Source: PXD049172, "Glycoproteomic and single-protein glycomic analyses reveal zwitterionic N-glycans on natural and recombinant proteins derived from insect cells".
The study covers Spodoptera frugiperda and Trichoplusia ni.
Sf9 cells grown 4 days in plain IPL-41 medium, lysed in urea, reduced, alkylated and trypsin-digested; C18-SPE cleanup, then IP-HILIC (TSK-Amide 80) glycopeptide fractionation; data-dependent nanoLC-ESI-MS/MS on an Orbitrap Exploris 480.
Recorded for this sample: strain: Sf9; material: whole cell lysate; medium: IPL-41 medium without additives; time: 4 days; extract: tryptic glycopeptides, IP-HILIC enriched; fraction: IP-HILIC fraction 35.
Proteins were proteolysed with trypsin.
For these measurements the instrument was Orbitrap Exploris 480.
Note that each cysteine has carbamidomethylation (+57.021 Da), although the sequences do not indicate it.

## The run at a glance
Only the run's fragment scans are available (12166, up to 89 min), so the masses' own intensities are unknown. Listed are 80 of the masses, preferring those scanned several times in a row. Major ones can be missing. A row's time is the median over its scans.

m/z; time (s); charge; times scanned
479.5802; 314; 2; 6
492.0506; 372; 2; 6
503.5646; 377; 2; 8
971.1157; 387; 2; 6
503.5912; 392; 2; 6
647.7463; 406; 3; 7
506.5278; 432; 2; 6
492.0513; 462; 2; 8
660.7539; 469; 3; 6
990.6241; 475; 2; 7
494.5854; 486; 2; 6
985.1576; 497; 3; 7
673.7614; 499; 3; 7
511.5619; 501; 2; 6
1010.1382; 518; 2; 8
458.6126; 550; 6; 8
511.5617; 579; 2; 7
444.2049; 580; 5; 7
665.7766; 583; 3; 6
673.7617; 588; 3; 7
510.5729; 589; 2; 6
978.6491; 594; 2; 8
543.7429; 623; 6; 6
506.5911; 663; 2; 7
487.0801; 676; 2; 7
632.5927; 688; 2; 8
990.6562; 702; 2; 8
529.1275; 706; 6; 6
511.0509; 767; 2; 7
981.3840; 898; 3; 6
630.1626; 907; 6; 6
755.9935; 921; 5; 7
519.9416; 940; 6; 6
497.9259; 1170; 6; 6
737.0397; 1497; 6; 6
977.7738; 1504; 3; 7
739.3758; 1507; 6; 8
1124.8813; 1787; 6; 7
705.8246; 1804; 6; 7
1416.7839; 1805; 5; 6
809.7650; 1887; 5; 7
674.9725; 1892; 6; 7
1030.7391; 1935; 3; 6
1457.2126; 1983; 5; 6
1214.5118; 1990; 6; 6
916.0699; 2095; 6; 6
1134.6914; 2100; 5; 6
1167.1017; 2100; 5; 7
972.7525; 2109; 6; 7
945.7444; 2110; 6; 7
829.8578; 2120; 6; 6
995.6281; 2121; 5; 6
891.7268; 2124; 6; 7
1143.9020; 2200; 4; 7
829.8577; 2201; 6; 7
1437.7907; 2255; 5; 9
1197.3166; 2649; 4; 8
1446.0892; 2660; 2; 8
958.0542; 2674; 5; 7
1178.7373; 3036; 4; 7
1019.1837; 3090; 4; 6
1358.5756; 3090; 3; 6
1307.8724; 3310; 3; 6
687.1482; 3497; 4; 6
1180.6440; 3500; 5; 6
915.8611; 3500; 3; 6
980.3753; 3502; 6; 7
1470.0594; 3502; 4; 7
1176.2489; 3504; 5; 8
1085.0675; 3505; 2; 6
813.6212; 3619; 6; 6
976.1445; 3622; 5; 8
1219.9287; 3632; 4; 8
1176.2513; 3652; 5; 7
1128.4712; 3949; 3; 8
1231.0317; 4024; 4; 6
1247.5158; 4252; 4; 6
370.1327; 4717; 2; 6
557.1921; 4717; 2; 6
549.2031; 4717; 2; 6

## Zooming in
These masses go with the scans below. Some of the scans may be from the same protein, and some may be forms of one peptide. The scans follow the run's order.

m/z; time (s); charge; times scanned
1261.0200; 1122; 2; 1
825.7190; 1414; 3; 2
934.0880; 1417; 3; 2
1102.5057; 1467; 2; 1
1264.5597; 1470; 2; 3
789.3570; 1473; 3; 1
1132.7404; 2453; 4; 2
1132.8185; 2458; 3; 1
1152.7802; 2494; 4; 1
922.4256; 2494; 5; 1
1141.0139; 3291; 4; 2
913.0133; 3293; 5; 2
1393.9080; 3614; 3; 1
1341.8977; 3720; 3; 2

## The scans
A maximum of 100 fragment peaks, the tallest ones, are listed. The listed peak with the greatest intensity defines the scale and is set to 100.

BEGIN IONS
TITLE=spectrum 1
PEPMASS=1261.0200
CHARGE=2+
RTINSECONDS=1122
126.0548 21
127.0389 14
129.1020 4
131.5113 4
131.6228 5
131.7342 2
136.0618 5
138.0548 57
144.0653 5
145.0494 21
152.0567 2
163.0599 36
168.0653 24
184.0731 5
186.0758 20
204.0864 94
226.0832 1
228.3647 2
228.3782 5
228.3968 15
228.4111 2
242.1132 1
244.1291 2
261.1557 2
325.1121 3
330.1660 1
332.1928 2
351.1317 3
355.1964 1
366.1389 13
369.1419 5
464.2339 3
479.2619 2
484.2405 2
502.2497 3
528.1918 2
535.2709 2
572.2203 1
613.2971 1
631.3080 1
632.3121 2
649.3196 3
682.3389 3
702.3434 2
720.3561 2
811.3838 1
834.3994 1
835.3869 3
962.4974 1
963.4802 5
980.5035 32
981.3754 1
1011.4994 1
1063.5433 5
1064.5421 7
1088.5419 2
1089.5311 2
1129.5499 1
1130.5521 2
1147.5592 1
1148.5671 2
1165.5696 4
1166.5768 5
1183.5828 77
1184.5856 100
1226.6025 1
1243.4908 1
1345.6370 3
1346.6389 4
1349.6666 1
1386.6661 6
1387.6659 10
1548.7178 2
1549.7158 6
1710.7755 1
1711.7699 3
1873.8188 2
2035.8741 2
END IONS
Peptide candidates:
1. ATSLEFAN[Glycan:HexNAc2Hex7]K (prob. 0.90)
Labelled peaks: [(129.1020, "y1-H2O"), (138.0548, "oxonium HexNAc fragment"), (144.0653, "oxonium HexNAc fragment"), (168.0653, "oxonium HexNAc-2H2O"), (186.0758, "oxonium HexNAc-H2O"), (204.0864, "oxonium HexNAc"), (242.1132, "b3-H2O"), (244.1291, "y2-NH3"), (261.1557, "y2"), (330.1660, "internal SLE"), (332.1928, "y3"), (355.1964, "b4-H2O"), (366.1389, "oxonium HexHexNAc"), (479.2619, "y4"), (484.2405, "b5-H2O"), (502.2497, "b5"), (528.1918, "oxonium Hex2HexNAc"), (631.3080, "b6-H2O"), (649.3196, "b6"), (702.3434, "b7-H2O"), (720.3561, "b7"), (834.3994, "b8"), (980.5035, "Y0"), (1183.5828, "Y1"), (1184.5856, "Y1 isotope"), (1386.6661, "Y2"), (1548.7178, "Y3"), (1710.7755, "Y4")]

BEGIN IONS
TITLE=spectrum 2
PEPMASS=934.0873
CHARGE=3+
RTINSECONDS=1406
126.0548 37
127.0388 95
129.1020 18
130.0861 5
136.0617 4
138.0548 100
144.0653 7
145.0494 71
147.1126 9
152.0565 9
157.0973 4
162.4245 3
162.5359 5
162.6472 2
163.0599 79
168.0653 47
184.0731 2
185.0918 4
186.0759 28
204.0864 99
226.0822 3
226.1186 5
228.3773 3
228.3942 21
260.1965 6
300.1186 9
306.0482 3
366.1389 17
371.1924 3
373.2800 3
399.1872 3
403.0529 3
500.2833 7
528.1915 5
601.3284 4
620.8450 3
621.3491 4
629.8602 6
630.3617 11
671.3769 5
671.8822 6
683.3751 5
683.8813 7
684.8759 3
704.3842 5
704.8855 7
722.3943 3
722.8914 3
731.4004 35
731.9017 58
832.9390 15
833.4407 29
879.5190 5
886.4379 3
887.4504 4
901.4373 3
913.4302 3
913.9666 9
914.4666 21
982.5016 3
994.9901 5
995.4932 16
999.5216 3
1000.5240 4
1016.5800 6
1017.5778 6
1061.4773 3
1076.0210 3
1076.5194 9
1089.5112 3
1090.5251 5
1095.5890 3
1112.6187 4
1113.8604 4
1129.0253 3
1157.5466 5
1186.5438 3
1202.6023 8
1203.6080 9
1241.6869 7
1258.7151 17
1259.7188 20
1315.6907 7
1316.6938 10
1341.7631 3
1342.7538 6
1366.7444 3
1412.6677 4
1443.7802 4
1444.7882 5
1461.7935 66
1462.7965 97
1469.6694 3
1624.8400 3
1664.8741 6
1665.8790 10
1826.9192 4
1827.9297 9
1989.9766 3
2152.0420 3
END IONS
Peptide candidates:
1. KN[Glycan:HexNAc2Hex7]HTYELLIK at M+1 (prob. 0.90)
Labelled peaks: [(129.1020, "y1-H2O"), (130.0861, "y1-NH3"), (138.0548, "oxonium HexNAc fragment"), (144.0653, "oxonium HexNAc fragment"), (147.1126, "y1"), (168.0653, "oxonium HexNAc-2H2O"), (186.0759, "oxonium HexNAc-H2O"), (204.0864, "oxonium HexNAc"), (226.1186, "b2-NH3"), (260.1965, "y2"), (366.1389, "oxonium HexHexNAc"), (373.2800, "y3"), (500.2833, "y8-NH3^2+"), (528.1915, "oxonium Hex2HexNAc"), (629.8602, "Y0^2+"), (630.3617, "Y0^2+ isotope"), (731.4004, "Y1^2+"), (731.9017, "Y1^2+ isotope"), (832.9390, "Y2^2+"), (833.4407, "Y2^2+ isotope"), (879.5190, "y7"), (886.4379, "b7"), (913.9666, "Y3^2+"), (914.4666, "Y3^2+ isotope"), (982.5016, "b8-NH3"), (994.9901, "Y4^2+"), (995.4932, "Y4^2+ isotope"), (999.5216, "b8"), (1000.5240, "b8 isotope"), (1016.5800, "y8"), (1017.5778, "y8 isotope"), (1076.0210, "Y5^2+"), (1076.5194, "Y5^2+ isotope"), (1095.5890, "b9-NH3"), (1112.6187, "b9"), (1258.7151, "Y0"), (1259.7188, "Y0 isotope"), (1461.7935, "Y1"), (1462.7965, "Y1 isotope"), (1664.8741, "Y2"), (1665.8790, "Y2 isotope"), (1826.9192, "Y3"), (1827.9297, "Y3 isotope")]

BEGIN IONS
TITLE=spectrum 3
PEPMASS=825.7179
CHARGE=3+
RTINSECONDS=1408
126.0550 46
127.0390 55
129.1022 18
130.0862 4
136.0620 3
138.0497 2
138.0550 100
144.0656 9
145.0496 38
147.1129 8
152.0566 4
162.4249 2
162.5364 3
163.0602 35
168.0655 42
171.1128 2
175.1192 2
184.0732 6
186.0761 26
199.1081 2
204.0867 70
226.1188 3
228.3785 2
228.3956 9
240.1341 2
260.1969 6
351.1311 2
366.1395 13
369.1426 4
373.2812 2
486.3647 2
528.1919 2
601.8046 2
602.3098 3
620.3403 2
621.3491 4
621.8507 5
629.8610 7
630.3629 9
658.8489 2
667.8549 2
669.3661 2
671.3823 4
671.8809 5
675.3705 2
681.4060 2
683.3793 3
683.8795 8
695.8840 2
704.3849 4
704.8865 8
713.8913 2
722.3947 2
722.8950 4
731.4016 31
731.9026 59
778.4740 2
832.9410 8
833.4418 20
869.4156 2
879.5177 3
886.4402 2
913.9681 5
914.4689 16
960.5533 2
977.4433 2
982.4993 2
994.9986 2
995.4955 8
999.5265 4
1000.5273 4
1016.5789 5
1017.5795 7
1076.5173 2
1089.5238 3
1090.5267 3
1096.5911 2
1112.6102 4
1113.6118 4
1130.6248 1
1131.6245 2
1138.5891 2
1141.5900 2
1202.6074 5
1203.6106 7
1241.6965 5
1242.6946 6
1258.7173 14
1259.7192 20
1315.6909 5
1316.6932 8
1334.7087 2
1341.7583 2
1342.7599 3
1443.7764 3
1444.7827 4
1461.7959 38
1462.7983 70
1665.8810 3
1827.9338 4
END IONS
Peptide candidates:
1. KN[Glycan:HexNAc2Hex5]HTYELLIK (prob. 0.90)
Labelled peaks: [(129.1022, "y1-H2O"), (130.0862, "y1-NH3"), (138.0550, "oxonium HexNAc fragment"), (144.0656, "oxonium HexNAc fragment"), (147.1129, "y1"), (168.0655, "oxonium HexNAc-2H2O"), (186.0761, "oxonium HexNAc-H2O"), (204.0867, "oxonium HexNAc"), (226.1188, "b2-NH3"), (260.1969, "y2"), (366.1395, "oxonium HexHexNAc"), (373.2812, "y3"), (486.3647, "y4"), (528.1919, "oxonium Hex2HexNAc"), (629.8610, "Y0^2+"), (630.3629, "Y0^2+ isotope"), (731.4016, "Y1^2+"), (778.4740, "y6"), (832.9410, "Y2^2+"), (869.4156, "b7-NH3"), (879.5177, "y7"), (886.4402, "b7"), (913.9681, "Y3^2+"), (982.4993, "b8-NH3"), (994.9986, "Y4^2+"), (999.5265, "b8"), (1000.5273, "b8 isotope"), (1016.5789, "y8"), (1017.5795, "y8 isotope"), (1112.6102, "b9"), (1113.6118, "b9 isotope"), (1130.6248, "y9"), (1131.6245, "y9 isotope"), (1258.7173, "Y0"), (1259.7192, "Y0 isotope"), (1461.7959, "Y1")]

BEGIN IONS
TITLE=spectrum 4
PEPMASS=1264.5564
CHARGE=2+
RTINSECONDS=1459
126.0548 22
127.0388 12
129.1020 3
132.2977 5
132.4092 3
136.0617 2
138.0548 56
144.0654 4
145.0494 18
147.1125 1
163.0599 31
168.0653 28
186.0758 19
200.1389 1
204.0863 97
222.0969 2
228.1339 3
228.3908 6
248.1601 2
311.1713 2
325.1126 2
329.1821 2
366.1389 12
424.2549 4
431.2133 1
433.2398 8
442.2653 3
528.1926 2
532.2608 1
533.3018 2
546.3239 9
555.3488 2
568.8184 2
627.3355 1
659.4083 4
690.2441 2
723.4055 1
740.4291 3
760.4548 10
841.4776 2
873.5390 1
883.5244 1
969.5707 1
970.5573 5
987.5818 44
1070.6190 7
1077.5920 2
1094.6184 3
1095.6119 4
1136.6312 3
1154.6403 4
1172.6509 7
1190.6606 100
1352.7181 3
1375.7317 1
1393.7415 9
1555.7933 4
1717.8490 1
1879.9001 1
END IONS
Peptide candidates:
1. NITIINATK plus an N-glycan of composition HexNAc2Hex7 (+1540.529 Da), site not determined (prob. 0.90)
Labelled peaks: [(129.1020, "y1-H2O"), (138.0548, "oxonium HexNAc fragment"), (144.0654, "oxonium HexNAc fragment"), (147.1125, "y1"), (168.0653, "oxonium HexNAc-2H2O"), (186.0758, "oxonium HexNAc-H2O"), (200.1389, "a2"), (204.0863, "oxonium HexNAc"), (228.1339, "b2"), (248.1601, "y2"), (311.1713, "b3-H2O"), (329.1821, "b3"), (366.1389, "oxonium HexHexNAc"), (424.2549, "b4-H2O"), (433.2398, "y4"), (442.2653, "b4"), (528.1926, "oxonium Hex2HexNAc"), (546.3239, "y5"), (555.3488, "b5"), (659.4083, "y6"), (723.4055, "b7-NH3"), (740.4291, "b7"), (760.4548, "y7"), (841.4776, "b8"), (873.5390, "y8"), (987.5818, "Y0"), (1190.6606, "Y1"), (1393.7415, "Y2"), (1555.7933, "Y3"), (1717.8490, "Y4"), (1879.9001, "Y5")]

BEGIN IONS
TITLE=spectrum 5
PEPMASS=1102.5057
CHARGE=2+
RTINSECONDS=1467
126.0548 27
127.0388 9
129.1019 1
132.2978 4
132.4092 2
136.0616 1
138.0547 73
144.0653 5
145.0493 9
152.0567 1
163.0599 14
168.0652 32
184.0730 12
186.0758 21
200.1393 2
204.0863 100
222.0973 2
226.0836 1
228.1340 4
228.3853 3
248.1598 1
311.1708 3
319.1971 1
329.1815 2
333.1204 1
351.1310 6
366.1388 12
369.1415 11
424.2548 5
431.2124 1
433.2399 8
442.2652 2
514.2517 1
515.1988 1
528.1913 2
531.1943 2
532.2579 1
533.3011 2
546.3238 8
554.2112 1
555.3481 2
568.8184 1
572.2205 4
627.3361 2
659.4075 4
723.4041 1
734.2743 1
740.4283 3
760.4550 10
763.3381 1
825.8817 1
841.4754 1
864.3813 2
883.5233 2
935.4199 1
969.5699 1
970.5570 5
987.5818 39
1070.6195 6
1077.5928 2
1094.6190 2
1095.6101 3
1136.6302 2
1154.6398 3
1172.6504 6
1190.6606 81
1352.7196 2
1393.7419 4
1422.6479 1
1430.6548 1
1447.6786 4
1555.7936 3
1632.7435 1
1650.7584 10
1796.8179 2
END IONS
Peptide candidates:
1. NITIINATK with an N-glycan of composition HexNAc2Hex5 (+1216.423 Da); the site is not settled (prob. 0.90)
Labelled peaks: [(129.1019, "y1-H2O"), (138.0547, "oxonium HexNAc fragment"), (144.0653, "oxonium HexNAc fragment"), (168.0652, "oxonium HexNAc-2H2O"), (186.0758, "oxonium HexNAc-H2O"), (200.1393, "a2"), (204.0863, "oxonium HexNAc"), (228.1340, "b2"), (248.1598, "y2"), (311.1708, "b3-H2O"), (319.1971, "y3"), (329.1815, "b3"), (366.1388, "oxonium HexHexNAc"), (424.2548, "b4-H2O"), (433.2399, "y4"), (442.2652, "b4"), (528.1913, "oxonium Hex2HexNAc"), (546.3238, "y5"), (555.3481, "b5"), (659.4075, "y6"), (723.4041, "b7-NH3"), (740.4283, "b7"), (760.4550, "y7"), (841.4754, "b8"), (987.5818, "Y0"), (1190.6606, "Y1"), (1393.7419, "Y2"), (1555.7936, "Y3")]

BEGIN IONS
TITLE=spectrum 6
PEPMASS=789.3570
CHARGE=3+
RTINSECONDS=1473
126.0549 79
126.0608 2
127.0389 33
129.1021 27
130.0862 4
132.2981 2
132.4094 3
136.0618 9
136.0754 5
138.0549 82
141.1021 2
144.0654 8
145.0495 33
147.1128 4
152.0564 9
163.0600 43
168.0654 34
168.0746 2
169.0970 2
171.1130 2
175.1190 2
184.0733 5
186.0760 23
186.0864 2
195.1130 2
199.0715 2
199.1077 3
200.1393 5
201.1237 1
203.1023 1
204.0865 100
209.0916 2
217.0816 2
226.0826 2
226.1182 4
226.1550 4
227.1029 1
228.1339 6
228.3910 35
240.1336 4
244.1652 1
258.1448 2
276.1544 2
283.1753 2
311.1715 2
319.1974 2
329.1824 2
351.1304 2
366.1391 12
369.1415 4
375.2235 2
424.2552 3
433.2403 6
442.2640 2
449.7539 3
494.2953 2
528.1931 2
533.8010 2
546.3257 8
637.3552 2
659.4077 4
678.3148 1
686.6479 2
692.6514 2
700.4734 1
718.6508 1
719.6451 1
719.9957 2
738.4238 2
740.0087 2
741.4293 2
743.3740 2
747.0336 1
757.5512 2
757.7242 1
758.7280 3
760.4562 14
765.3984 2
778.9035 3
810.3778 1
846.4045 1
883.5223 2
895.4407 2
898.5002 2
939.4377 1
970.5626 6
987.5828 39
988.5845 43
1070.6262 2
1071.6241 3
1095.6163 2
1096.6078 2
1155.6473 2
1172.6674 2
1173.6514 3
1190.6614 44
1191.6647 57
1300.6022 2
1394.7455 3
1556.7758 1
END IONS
Peptide candidates:
1. NITIINATK, carrying an N-glycan of composition HexNAc2Hex6 (+1378.476 Da) at an undetermined site (prob. 0.90)
Labelled peaks: [(129.1021, "y1-H2O"), (130.0862, "y1-NH3"), (138.0549, "oxonium HexNAc fragment"), (144.0654, "oxonium HexNAc fragment"), (147.1128, "y1"), (168.0654, "oxonium HexNAc-2H2O"), (186.0760, "oxonium HexNAc-H2O"), (186.0864, "internal NA"), (200.1393, "a2"), (204.0865, "oxonium HexNAc"), (228.1339, "b2"), (311.1715, "b3-H2O"), (319.1974, "y3"), (329.1824, "b3"), (366.1391, "oxonium HexHexNAc"), (424.2552, "b4-H2O"), (433.2403, "y4"), (442.2640, "b4"), (494.2953, "Y0^2+"), (528.1931, "oxonium Hex2HexNAc"), (546.3257, "y5"), (659.4077, "y6"), (760.4562, "y7"), (987.5828, "Y0"), (988.5845, "Y0 isotope"), (1190.6614, "Y1"), (1191.6647, "Y1 isotope")]

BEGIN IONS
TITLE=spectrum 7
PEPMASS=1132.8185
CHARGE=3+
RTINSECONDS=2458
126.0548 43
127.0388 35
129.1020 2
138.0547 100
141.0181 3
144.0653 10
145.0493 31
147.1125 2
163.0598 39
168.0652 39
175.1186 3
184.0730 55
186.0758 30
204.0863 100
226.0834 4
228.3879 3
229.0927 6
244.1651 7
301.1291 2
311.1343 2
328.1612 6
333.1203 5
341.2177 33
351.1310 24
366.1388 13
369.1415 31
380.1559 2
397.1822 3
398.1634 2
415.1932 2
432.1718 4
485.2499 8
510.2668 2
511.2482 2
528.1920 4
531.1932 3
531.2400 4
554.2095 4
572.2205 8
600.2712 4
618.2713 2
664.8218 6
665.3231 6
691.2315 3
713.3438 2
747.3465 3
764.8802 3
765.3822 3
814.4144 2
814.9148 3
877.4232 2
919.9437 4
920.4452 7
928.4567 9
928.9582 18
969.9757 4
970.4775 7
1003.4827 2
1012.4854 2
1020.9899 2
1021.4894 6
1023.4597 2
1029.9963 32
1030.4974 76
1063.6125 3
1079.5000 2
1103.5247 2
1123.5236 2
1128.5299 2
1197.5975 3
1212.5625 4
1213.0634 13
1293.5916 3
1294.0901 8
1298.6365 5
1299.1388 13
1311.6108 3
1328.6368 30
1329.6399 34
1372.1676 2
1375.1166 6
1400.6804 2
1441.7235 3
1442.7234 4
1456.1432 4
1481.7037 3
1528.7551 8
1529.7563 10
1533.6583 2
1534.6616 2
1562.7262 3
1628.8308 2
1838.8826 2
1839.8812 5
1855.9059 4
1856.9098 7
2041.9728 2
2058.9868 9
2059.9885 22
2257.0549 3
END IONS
Peptide candidates:
1. NN[Glycan:HexNAc2Hex7]VSLPQNNKFDFYR (prob. 0.90)
Labelled peaks: [(138.0547, "oxonium HexNAc fragment"), (144.0653, "oxonium HexNAc fragment"), (168.0652, "oxonium HexNAc-2H2O"), (175.1186, "y1"), (186.0758, "oxonium HexNAc-H2O"), (204.0863, "oxonium HexNAc"), (229.0927, "b2"), (311.1343, "b3-NH3"), (328.1612, "b3"), (366.1388, "oxonium HexHexNAc"), (397.1822, "b4-H2O"), (398.1634, "b4-NH3"), (415.1932, "b4"), (485.2499, "y3"), (510.2668, "b5-H2O"), (511.2482, "b5-NH3"), (528.1920, "oxonium Hex2HexNAc"), (600.2712, "y4"), (664.8218, "y10^2+"), (665.3231, "y10^2+ isotope"), (747.3465, "y5"), (764.8802, "y12^2+"), (765.3822, "y12^2+ isotope"), (814.4144, "y13^2+"), (814.9148, "y13^2+ isotope"), (928.4567, "Y0^2+"), (928.9582, "Y0^2+ isotope"), (1029.9963, "Y1^2+"), (1030.4974, "Y1^2+ isotope"), (1103.5247, "y8"), (1212.5625, "Y3^2+"), (1293.5916, "Y4^2+"), (1311.6108, "y10-NH3"), (1328.6368, "y10"), (1329.6399, "y10 isotope"), (1441.7235, "y11"), (1442.7234, "y11 isotope"), (1528.7551, "y12"), (1529.7563, "y12 isotope"), (1855.9059, "Y0"), (1856.9098, "Y0 isotope"), (2058.9868, "Y1")]

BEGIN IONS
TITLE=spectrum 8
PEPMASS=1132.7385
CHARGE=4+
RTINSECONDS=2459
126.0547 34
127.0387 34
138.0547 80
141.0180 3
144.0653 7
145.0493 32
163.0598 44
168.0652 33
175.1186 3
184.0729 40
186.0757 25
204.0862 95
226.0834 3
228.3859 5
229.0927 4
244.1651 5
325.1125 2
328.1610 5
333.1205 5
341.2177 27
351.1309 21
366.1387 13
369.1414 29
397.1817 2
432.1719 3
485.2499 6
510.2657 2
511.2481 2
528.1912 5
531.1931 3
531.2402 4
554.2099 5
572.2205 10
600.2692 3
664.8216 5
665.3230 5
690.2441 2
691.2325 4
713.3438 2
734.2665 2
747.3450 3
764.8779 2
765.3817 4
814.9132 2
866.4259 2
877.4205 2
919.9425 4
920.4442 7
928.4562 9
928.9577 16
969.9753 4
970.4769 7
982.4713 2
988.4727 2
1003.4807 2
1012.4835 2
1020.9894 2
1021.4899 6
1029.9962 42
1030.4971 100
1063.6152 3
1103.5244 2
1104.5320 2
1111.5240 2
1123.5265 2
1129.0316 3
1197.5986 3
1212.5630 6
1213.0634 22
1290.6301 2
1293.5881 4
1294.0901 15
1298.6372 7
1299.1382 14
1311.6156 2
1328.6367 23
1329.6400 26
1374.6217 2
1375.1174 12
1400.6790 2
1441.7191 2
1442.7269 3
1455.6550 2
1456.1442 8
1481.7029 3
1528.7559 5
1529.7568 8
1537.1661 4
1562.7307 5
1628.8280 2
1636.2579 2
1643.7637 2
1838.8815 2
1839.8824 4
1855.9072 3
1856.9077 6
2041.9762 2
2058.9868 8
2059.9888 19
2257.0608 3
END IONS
Peptide candidates:
1. NNVSLPQNNKFDFYR, glycosylated (about 2670 Da of glycan, composition uncertain), taking the precursor as the M+2 isotope peak (prob. 0.90)
Labelled peaks: [(138.0547, "oxonium HexNAc fragment"), (144.0653, "oxonium HexNAc fragment"), (168.0652, "oxonium HexNAc-2H2O"), (175.1186, "y1"), (186.0757, "oxonium HexNAc-H2O"), (204.0862, "oxonium HexNAc"), (229.0927, "b2"), (328.1610, "b3"), (366.1387, "oxonium HexHexNAc"), (397.1817, "b4-H2O"), (485.2499, "y3"), (511.2481, "b5-NH3"), (528.1912, "oxonium Hex2HexNAc"), (664.8216, "y10^2+"), (665.3230, "y10^2+ isotope"), (747.3450, "y5"), (764.8779, "y12^2+"), (765.3817, "y12^2+ isotope"), (928.4562, "Y0^2+"), (928.9577, "Y0^2+ isotope"), (1029.9962, "Y1^2+"), (1030.4971, "Y1^2+ isotope"), (1103.5244, "y8"), (1104.5320, "y8 isotope"), (1212.5630, "Y3^2+"), (1293.5881, "Y4^2+"), (1311.6156, "y10-NH3"), (1328.6367, "y10"), (1329.6400, "y10 isotope"), (1374.6217, "Y5^2+"), (1441.7191, "y11"), (1442.7269, "y11 isotope"), (1528.7559, "y12"), (1529.7568, "y12 isotope"), (1855.9072, "Y0"), (2058.9868, "Y1")]

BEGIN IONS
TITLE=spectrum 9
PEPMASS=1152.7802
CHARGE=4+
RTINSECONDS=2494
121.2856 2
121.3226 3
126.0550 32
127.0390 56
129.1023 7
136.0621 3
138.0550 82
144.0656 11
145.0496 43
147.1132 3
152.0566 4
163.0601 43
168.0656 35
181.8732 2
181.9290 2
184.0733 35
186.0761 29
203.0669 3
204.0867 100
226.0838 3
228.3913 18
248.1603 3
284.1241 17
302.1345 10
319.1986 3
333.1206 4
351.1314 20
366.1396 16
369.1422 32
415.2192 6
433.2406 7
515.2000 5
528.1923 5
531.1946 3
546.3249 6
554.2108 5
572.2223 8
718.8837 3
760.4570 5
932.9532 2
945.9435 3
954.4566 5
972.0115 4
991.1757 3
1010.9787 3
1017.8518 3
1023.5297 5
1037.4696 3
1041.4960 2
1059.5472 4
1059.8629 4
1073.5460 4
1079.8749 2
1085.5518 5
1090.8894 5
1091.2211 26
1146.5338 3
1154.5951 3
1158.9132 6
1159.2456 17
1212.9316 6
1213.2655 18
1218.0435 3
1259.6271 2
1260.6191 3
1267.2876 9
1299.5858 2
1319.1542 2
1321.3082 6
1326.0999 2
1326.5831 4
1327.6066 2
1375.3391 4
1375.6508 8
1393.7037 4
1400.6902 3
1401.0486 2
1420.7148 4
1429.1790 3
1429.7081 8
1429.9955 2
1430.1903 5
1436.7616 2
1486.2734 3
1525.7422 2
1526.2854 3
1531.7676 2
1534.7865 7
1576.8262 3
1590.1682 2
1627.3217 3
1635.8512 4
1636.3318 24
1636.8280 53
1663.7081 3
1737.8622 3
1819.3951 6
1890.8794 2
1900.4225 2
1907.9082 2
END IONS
Peptide candidates: no peptide assigned

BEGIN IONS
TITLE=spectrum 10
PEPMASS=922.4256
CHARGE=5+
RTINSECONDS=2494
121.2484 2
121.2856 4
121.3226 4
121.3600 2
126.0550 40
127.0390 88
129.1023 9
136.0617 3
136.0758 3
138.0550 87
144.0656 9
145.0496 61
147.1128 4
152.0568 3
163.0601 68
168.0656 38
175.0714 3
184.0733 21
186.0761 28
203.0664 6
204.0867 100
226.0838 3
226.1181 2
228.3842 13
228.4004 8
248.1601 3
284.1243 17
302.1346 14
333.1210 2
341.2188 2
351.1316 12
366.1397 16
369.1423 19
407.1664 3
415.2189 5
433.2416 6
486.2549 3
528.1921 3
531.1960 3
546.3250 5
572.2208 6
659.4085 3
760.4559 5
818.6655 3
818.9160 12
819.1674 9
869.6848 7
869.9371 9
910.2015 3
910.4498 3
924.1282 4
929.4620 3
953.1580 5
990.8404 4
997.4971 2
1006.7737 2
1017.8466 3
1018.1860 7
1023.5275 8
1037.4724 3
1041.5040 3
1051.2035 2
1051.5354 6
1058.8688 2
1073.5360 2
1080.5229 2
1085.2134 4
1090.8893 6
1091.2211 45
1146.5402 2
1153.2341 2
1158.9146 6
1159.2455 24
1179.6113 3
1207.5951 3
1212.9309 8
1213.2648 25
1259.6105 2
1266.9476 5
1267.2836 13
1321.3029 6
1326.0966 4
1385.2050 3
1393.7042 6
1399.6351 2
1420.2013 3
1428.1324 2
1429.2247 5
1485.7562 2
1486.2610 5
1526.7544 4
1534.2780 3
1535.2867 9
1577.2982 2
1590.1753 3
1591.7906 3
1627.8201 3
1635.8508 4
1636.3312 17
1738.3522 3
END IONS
Peptide candidates:
1. DSVIASSNDKEIHETYYKNITIINATK plus an N-glycan of composition HexNAc2Hex7 (+1540.529 Da), site not determined (prob. 0.90)
Labelled peaks: [(129.1023, "y1-H2O"), (136.0758, "immonium Y"), (138.0550, "oxonium HexNAc fragment"), (144.0656, "oxonium HexNAc fragment"), (147.1128, "y1"), (168.0656, "oxonium HexNAc-2H2O"), (175.0714, "a2"), (186.0761, "oxonium HexNAc-H2O"), (203.0664, "b2"), (204.0867, "oxonium HexNAc"), (248.1601, "y2"), (284.1243, "b3-H2O"), (302.1346, "b3"), (341.2188, "internal IIN"), (366.1397, "oxonium HexHexNAc"), (415.2189, "b4"), (433.2416, "y4"), (486.2549, "b5"), (528.1921, "oxonium Hex2HexNAc"), (546.3250, "y5"), (659.4085, "y6"), (760.4559, "y7"), (1090.8893, "Y1^3+"), (1259.6105, "b12"), (1534.2780, "Y0^2+")]

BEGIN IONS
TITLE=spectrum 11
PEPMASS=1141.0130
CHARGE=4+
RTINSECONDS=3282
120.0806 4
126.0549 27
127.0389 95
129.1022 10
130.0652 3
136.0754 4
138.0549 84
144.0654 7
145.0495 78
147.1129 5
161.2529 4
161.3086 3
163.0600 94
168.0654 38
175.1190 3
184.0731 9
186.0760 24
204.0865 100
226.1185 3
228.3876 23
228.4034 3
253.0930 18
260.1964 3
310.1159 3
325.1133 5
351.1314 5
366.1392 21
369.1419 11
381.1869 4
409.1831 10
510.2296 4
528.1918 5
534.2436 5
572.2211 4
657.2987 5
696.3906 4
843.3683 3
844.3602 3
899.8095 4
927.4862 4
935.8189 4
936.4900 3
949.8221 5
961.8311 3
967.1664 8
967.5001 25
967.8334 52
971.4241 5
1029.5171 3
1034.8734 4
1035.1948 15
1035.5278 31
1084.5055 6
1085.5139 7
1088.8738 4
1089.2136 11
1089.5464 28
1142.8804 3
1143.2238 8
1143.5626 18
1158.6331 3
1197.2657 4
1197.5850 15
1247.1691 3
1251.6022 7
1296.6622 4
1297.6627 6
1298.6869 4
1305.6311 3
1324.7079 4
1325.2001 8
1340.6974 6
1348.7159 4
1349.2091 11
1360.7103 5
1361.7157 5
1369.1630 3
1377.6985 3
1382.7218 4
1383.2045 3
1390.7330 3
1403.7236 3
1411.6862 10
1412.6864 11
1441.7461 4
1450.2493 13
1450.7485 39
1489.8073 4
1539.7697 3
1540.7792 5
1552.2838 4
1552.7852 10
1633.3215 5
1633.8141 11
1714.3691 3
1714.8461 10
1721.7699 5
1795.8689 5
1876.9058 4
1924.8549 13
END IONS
Peptide candidates:
1. HDGVTFGEQLIVDKPHN[Glycan:HexNAc2Hex9]ITTSFIK (prob. 0.90)
Labelled peaks: [(120.0806, "immonium F"), (129.1022, "y1-H2O"), (138.0549, "oxonium HexNAc fragment"), (144.0654, "oxonium HexNAc fragment"), (147.1129, "y1"), (168.0654, "oxonium HexNAc-2H2O"), (186.0760, "oxonium HexNAc-H2O"), (204.0865, "oxonium HexNAc"), (253.0930, "b2"), (260.1964, "y2"), (310.1159, "b3"), (366.1392, "oxonium HexHexNAc"), (381.1869, "a4"), (409.1831, "b4"), (510.2296, "b5"), (528.1918, "oxonium Hex2HexNAc"), (534.2436, "b10-NH3^2+"), (657.2987, "b6"), (696.3906, "y6"), (843.3683, "b8"), (967.1664, "Y1^3+"), (967.5001, "Y1^3+ isotope"), (967.8334, "Y1^3+ 2nd isotope"), (971.4241, "b9"), (1084.5055, "b10"), (1085.5139, "b10 isotope"), (1088.8738, "Y3^3+"), (1089.2136, "Y3^3+ isotope"), (1089.5464, "Y3^3+ 2nd isotope"), (1142.8804, "Y4^3+"), (1143.2238, "Y4^3+ isotope"), (1143.5626, "Y4^3+ 2nd isotope"), (1197.5850, "b11"), (1296.6622, "b12"), (1297.6627, "b12 isotope"), (1348.7159, "Y0^2+"), (1349.2091, "Y0^2+ isotope"), (1411.6862, "b13"), (1412.6864, "b13 isotope"), (1450.2493, "Y1^2+"), (1450.7485, "Y1^2+ isotope"), (1539.7697, "b14"), (1540.7792, "b14 isotope")]

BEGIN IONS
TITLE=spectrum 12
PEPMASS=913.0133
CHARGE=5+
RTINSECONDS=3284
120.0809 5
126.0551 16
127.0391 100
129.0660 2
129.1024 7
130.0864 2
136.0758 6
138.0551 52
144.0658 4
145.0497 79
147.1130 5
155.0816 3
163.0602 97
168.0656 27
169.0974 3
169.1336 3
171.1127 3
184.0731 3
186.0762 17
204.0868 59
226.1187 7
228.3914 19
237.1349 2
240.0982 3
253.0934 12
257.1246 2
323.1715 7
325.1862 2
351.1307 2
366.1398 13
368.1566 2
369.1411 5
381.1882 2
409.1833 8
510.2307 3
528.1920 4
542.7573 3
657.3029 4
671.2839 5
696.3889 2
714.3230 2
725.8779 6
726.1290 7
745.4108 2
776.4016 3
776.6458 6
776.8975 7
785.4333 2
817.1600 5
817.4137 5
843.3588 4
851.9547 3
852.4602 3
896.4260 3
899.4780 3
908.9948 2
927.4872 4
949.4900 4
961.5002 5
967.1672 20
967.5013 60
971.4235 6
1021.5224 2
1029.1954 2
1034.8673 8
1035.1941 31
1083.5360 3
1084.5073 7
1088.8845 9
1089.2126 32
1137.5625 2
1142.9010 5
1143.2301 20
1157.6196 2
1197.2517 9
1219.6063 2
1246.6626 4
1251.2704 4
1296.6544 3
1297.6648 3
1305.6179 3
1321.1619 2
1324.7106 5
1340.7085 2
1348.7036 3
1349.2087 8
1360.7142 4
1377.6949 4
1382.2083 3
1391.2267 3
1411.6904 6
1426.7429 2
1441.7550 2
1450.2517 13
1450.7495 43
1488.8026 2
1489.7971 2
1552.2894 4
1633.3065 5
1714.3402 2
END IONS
Peptide candidates:
1. HDGVTFGEQLIVDKPHN[Glycan:HexNAc2Hex9]ITTSFIK (prob. 0.90)
Labelled peaks: [(120.0809, "immonium F"), (129.1024, "y1-H2O"), (130.0864, "y1-NH3"), (138.0551, "oxonium HexNAc fragment"), (144.0658, "oxonium HexNAc fragment"), (147.1130, "y1"), (168.0656, "oxonium HexNAc-2H2O"), (186.0762, "oxonium HexNAc-H2O"), (204.0868, "oxonium HexNAc"), (253.0934, "b2"), (366.1398, "oxonium HexHexNAc"), (381.1882, "a4"), (409.1833, "b4"), (510.2307, "b5"), (528.1920, "oxonium Hex2HexNAc"), (542.7573, "b10^2+"), (657.3029, "b6"), (696.3889, "y6"), (714.3230, "b7"), (776.4016, "Y2^4+"), (776.6458, "Y2^4+ isotope"), (776.8975, "Y2^4+ 2nd isotope"), (843.3588, "b8"), (899.4780, "Y0^3+"), (967.1672, "Y1^3+"), (967.5013, "Y1^3+ isotope"), (971.4235, "b9"), (1034.8673, "Y2^3+"), (1084.5073, "b10"), (1088.8845, "Y3^3+"), (1089.2126, "Y3^3+ isotope"), (1142.9010, "Y4^3+"), (1157.6196, "y10"), (1296.6544, "b12"), (1297.6648, "b12 isotope"), (1348.7036, "Y0^2+"), (1349.2087, "Y0^2+ isotope"), (1411.6904, "b13"), (1450.2517, "Y1^2+"), (1450.7495, "Y1^2+ isotope")]

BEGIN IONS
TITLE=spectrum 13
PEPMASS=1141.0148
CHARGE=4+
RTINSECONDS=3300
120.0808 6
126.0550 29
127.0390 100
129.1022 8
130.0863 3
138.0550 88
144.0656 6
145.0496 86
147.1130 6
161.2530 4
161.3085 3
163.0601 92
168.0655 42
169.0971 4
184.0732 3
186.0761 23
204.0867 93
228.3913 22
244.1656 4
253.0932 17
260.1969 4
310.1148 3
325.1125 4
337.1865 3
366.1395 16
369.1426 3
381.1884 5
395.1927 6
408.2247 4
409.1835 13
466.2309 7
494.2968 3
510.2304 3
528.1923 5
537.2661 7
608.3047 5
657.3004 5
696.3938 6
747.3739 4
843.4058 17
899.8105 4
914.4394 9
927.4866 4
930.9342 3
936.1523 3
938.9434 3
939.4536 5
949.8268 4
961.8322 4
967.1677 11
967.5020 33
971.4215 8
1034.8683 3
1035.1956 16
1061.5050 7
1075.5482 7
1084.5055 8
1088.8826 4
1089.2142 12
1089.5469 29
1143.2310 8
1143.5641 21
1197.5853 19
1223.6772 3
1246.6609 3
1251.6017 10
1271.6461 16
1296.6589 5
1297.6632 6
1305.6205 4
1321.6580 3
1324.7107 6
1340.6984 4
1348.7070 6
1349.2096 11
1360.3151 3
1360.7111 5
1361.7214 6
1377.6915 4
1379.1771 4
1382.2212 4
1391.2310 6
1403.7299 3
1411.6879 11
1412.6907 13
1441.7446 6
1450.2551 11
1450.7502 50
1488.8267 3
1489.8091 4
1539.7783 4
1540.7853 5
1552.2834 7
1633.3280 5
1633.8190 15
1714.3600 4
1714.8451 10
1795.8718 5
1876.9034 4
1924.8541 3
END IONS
Peptide candidates:
1. HDGVTFGEQLIVDKPHN[Glycan:HexNAc2Hex9]ITTSFIK (prob. 0.90)
Labelled peaks: [(120.0808, "immonium F"), (129.1022, "y1-H2O"), (130.0863, "y1-NH3"), (138.0550, "oxonium HexNAc fragment"), (144.0656, "oxonium HexNAc fragment"), (147.1130, "y1"), (168.0655, "oxonium HexNAc-2H2O"), (186.0761, "oxonium HexNAc-H2O"), (204.0867, "oxonium HexNAc"), (253.0932, "b2"), (260.1969, "y2"), (310.1148, "b3"), (366.1395, "oxonium HexHexNAc"), (381.1884, "a4"), (409.1835, "b4"), (494.2968, "y4"), (510.2304, "b5"), (528.1923, "oxonium Hex2HexNAc"), (657.3004, "b6"), (696.3938, "y6"), (967.1677, "Y1^3+"), (967.5020, "Y1^3+ isotope"), (971.4215, "b9"), (1034.8683, "Y2^3+"), (1084.5055, "b10"), (1088.8826, "Y3^3+"), (1089.2142, "Y3^3+ isotope"), (1089.5469, "Y3^3+ 2nd isotope"), (1197.5853, "b11"), (1296.6589, "b12"), (1297.6632, "b12 isotope"), (1348.7070, "Y0^2+"), (1349.2096, "Y0^2+ isotope"), (1411.6879, "b13"), (1412.6907, "b13 isotope"), (1450.2551, "Y1^2+"), (1539.7783, "b14"), (1540.7853, "b14 isotope")]

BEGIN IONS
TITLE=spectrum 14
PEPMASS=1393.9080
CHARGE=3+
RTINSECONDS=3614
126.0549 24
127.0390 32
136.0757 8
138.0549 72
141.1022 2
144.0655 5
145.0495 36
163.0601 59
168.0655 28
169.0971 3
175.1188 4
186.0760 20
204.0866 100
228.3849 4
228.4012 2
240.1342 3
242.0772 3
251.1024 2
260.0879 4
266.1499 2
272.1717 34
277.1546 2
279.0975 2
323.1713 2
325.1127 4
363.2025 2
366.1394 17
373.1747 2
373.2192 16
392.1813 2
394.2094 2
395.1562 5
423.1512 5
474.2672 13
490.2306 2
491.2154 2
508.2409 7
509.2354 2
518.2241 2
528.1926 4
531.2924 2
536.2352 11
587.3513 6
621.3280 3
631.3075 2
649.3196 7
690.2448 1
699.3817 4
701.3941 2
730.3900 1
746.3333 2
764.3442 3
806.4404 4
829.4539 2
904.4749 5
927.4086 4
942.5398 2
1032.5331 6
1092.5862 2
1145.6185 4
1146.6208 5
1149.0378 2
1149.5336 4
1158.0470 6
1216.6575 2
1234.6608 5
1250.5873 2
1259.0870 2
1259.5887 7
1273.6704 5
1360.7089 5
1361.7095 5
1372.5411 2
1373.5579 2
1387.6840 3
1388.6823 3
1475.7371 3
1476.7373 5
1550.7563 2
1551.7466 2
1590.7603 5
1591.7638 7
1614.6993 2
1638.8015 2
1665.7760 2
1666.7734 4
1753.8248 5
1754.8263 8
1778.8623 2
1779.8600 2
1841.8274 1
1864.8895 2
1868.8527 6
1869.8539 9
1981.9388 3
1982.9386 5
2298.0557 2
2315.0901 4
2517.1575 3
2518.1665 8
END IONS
Peptide candidates: unassigned

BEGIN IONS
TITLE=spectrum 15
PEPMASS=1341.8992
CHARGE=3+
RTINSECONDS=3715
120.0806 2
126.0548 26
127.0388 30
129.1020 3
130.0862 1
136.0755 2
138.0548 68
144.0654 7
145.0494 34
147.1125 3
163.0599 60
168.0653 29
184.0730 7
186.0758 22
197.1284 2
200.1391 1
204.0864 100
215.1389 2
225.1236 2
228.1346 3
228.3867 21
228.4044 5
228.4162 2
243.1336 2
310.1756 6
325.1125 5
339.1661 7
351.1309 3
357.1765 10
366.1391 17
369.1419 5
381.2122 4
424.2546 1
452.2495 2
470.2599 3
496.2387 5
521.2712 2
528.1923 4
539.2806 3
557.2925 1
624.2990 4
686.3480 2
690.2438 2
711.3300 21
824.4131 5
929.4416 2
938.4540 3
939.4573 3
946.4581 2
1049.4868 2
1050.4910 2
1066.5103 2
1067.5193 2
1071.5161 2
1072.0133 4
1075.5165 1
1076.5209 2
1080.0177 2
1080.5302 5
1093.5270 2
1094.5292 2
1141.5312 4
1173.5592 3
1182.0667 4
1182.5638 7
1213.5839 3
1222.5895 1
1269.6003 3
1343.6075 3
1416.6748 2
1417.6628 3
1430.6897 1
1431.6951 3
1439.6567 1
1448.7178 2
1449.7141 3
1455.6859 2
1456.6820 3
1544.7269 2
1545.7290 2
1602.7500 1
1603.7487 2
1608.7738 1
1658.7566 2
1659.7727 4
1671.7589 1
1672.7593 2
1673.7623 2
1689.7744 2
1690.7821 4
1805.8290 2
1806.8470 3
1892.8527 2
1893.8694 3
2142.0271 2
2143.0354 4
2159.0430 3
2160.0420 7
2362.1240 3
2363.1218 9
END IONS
Peptide candidates:
1. ELNLSFNQFQNISQDAYK with an N-glycan of composition HexNAc2Hex9 (+1864.634 Da); the site is not settled (prob. 0.90)
Labelled peaks: [(120.0806, "immonium F"), (129.1020, "y1-H2O"), (130.0862, "y1-NH3"), (136.0755, "immonium Y"), (138.0548, "oxonium HexNAc fragment"), (144.0654, "oxonium HexNAc fragment"), (147.1125, "y1"), (168.0653, "oxonium HexNAc-2H2O"), (186.0758, "oxonium HexNAc-H2O"), (200.1391, "internal LN-CO"), (204.0864, "oxonium HexNAc"), (215.1389, "a2"), (225.1236, "b2-H2O"), (228.1346, "internal LN"), (243.1336, "b2"), (310.1756, "y2"), (339.1661, "b3-H2O"), (357.1765, "b3"), (366.1391, "oxonium HexHexNAc"), (381.2122, "y3"), (452.2495, "b4-H2O"), (470.2599, "b4"), (496.2387, "y4"), (528.1923, "oxonium Hex2HexNAc"), (539.2806, "b5-H2O"), (557.2925, "b5"), (624.2990, "y5"), (686.3480, "b6-H2O"), (711.3300, "y6"), (824.4131, "y7"), (929.4416, "b8-NH3"), (938.4540, "y8"), (939.4573, "y8 isotope"), (946.4581, "b8"), (1049.4868, "y9-NH3"), (1050.4910, "y9-NH3 isotope"), (1066.5103, "y9"), (1067.5193, "y9 isotope"), (1075.5165, "b9-H2O"), (1080.0177, "Y0^2+"), (1093.5270, "b9"), (1094.5292, "b9 isotope"), (1213.5839, "y10"), (1431.6951, "b12-NH3"), (1448.7178, "b12"), (1449.7141, "b12 isotope"), (1455.6859, "y12"), (1456.6820, "y12 isotope"), (1602.7500, "y13"), (1603.7487, "y13 isotope"), (1671.7589, "y14-H2O"), (1672.7593, "y14-NH3"), (1673.7623, "y14-NH3 isotope"), (1689.7744, "y14"), (1690.7821, "y14 isotope"), (2159.0430, "Y0"), (2362.1240, "Y1")]

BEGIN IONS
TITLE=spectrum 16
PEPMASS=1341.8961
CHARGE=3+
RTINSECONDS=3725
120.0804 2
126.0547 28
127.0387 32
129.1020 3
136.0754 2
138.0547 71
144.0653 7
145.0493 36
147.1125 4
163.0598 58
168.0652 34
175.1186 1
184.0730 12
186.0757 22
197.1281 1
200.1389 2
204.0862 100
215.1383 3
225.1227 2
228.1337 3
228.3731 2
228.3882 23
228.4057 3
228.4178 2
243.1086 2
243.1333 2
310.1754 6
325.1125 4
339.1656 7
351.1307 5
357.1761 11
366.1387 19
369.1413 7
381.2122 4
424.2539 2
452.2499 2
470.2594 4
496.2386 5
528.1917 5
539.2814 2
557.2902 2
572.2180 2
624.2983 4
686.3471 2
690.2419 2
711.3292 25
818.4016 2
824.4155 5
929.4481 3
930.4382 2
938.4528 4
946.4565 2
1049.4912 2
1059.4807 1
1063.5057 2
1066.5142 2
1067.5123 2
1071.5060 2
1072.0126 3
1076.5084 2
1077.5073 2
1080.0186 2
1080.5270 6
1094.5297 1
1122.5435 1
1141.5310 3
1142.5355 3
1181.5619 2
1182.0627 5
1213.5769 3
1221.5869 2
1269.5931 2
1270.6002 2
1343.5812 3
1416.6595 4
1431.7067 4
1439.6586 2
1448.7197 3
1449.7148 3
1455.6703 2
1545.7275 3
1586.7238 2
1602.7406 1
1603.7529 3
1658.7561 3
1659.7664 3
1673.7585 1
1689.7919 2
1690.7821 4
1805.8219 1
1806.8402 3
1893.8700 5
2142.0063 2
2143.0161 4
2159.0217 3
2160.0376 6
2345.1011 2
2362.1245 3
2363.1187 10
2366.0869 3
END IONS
Peptide candidates:
1. ELNLSFNQFQNISQDAYK with an N-glycan of composition HexNAc2Hex9 (+1864.634 Da); the site is not settled (prob. 0.90)
Labelled peaks: [(120.0804, "immonium F"), (129.1020, "y1-H2O"), (136.0754, "immonium Y"), (138.0547, "oxonium HexNAc fragment"), (144.0653, "oxonium HexNAc fragment"), (147.1125, "y1"), (168.0652, "oxonium HexNAc-2H2O"), (186.0757, "oxonium HexNAc-H2O"), (200.1389, "internal LN-CO"), (204.0862, "oxonium HexNAc"), (215.1383, "a2"), (225.1227, "b2-H2O"), (228.1337, "internal LN"), (243.1086, "internal NQ"), (243.1333, "b2"), (310.1754, "y2"), (339.1656, "b3-H2O"), (357.1761, "b3"), (366.1387, "oxonium HexHexNAc"), (381.2122, "y3"), (452.2499, "b4-H2O"), (470.2594, "b4"), (496.2386, "y4"), (528.1917, "oxonium Hex2HexNAc"), (539.2814, "b5-H2O"), (557.2902, "b5"), (624.2983, "y5"), (686.3471, "b6-H2O"), (711.3292, "y6"), (818.4016, "b7"), (824.4155, "y7"), (938.4528, "y8"), (946.4565, "b8"), (1049.4912, "y9-NH3"), (1066.5142, "y9"), (1067.5123, "y9 isotope"), (1076.5084, "b9-NH3"), (1077.5073, "b9-NH3 isotope"), (1080.0186, "Y0^2+"), (1181.5619, "Y1^2+"), (1182.0627, "Y1^2+ isotope"), (1213.5769, "y10"), (1221.5869, "b10"), (1448.7197, "b12"), (1449.7148, "b12 isotope"), (1455.6703, "y12"), (1602.7406, "y13"), (1603.7529, "y13 isotope"), (1689.7919, "y14"), (1690.7821, "y14 isotope"), (2159.0217, "Y0"), (2160.0376, "Y0 isotope"), (2362.1245, "Y1")]

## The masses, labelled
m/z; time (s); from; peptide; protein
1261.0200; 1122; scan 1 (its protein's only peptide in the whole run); ATSLEFAN[Glycan:HexNAc2Hex7]K; Tenascin-like protein (A0A9R0E8I2) (rests on one peptide)
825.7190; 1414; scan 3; KN[Glycan:HexNAc2Hex5]HTYELLIK; receptor protein-tyrosine kinase (A0A9R0EAV7)
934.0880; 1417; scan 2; KN[Glycan:HexNAc2Hex7]HTYELLIK at M+1; receptor protein-tyrosine kinase (A0A9R0EAV7)
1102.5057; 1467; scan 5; NITIINATK with an N-glycan of composition HexNAc2Hex5 (+1216.423 Da) (unlocalised); receptor protein-tyrosine kinase (A0A9R0EAV7)
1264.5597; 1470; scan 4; NITIINATK + an N-glycan of composition HexNAc2Hex7 (+1540.529 Da) (site open); receptor protein-tyrosine kinase (A0A9R0EAV7)
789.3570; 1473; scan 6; NITIINATK + an N-glycan of composition HexNAc2Hex6 (+1378.476 Da) (site open); receptor protein-tyrosine kinase (A0A9R0EAV7)
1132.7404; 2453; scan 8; NNVSLPQNNKFDFYR carrying about 2670 Da of N-glycan of unsettled composition, taking the precursor as the M+2 isotope peak; receptor protein-tyrosine kinase (A0A9R0EAV7)
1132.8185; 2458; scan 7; NN[Glycan:HexNAc2Hex7]VSLPQNNKFDFYR; receptor protein-tyrosine kinase (A0A9R0EAV7)
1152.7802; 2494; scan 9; unknown; -
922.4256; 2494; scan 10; DSVIASSNDKEIHETYYKNITIINATK and an N-glycan of composition HexNAc2Hex7 (+1540.529 Da), position not fixed by the fragments; receptor protein-tyrosine kinase (A0A9R0EAV7)
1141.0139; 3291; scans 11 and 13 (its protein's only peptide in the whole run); HDGVTFGEQLIVDKPHN[Glycan:HexNAc2Hex9]ITTSFIK; Mannosyl-oligosaccharide glucosidase (A0A9R0E5N3) (rests on one peptide)
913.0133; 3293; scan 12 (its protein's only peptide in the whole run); HDGVTFGEQLIVDKPHN[Glycan:HexNAc2Hex9]ITTSFIK; Mannosyl-oligosaccharide glucosidase (A0A9R0E5N3) (rests on one peptide)
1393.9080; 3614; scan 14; unknown; -
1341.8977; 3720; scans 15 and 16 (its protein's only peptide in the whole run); ELNLSFNQFQNISQDAYK with an N-glycan of composition HexNAc2Hex9 (+1864.634 Da); the site is not settled; SFRICE_000780 (A0A2H1WTZ4) (rests on one peptide)

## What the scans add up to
- Scans 2, 3, 4, 5, 6, 7, 8 and 10: 4 peptides of receptor protein-tyrosine kinase (LOC118263406, A0A9R0EAV7). These scans cover residues 305-331, 399-413 and 446-455 of its 1389 residues.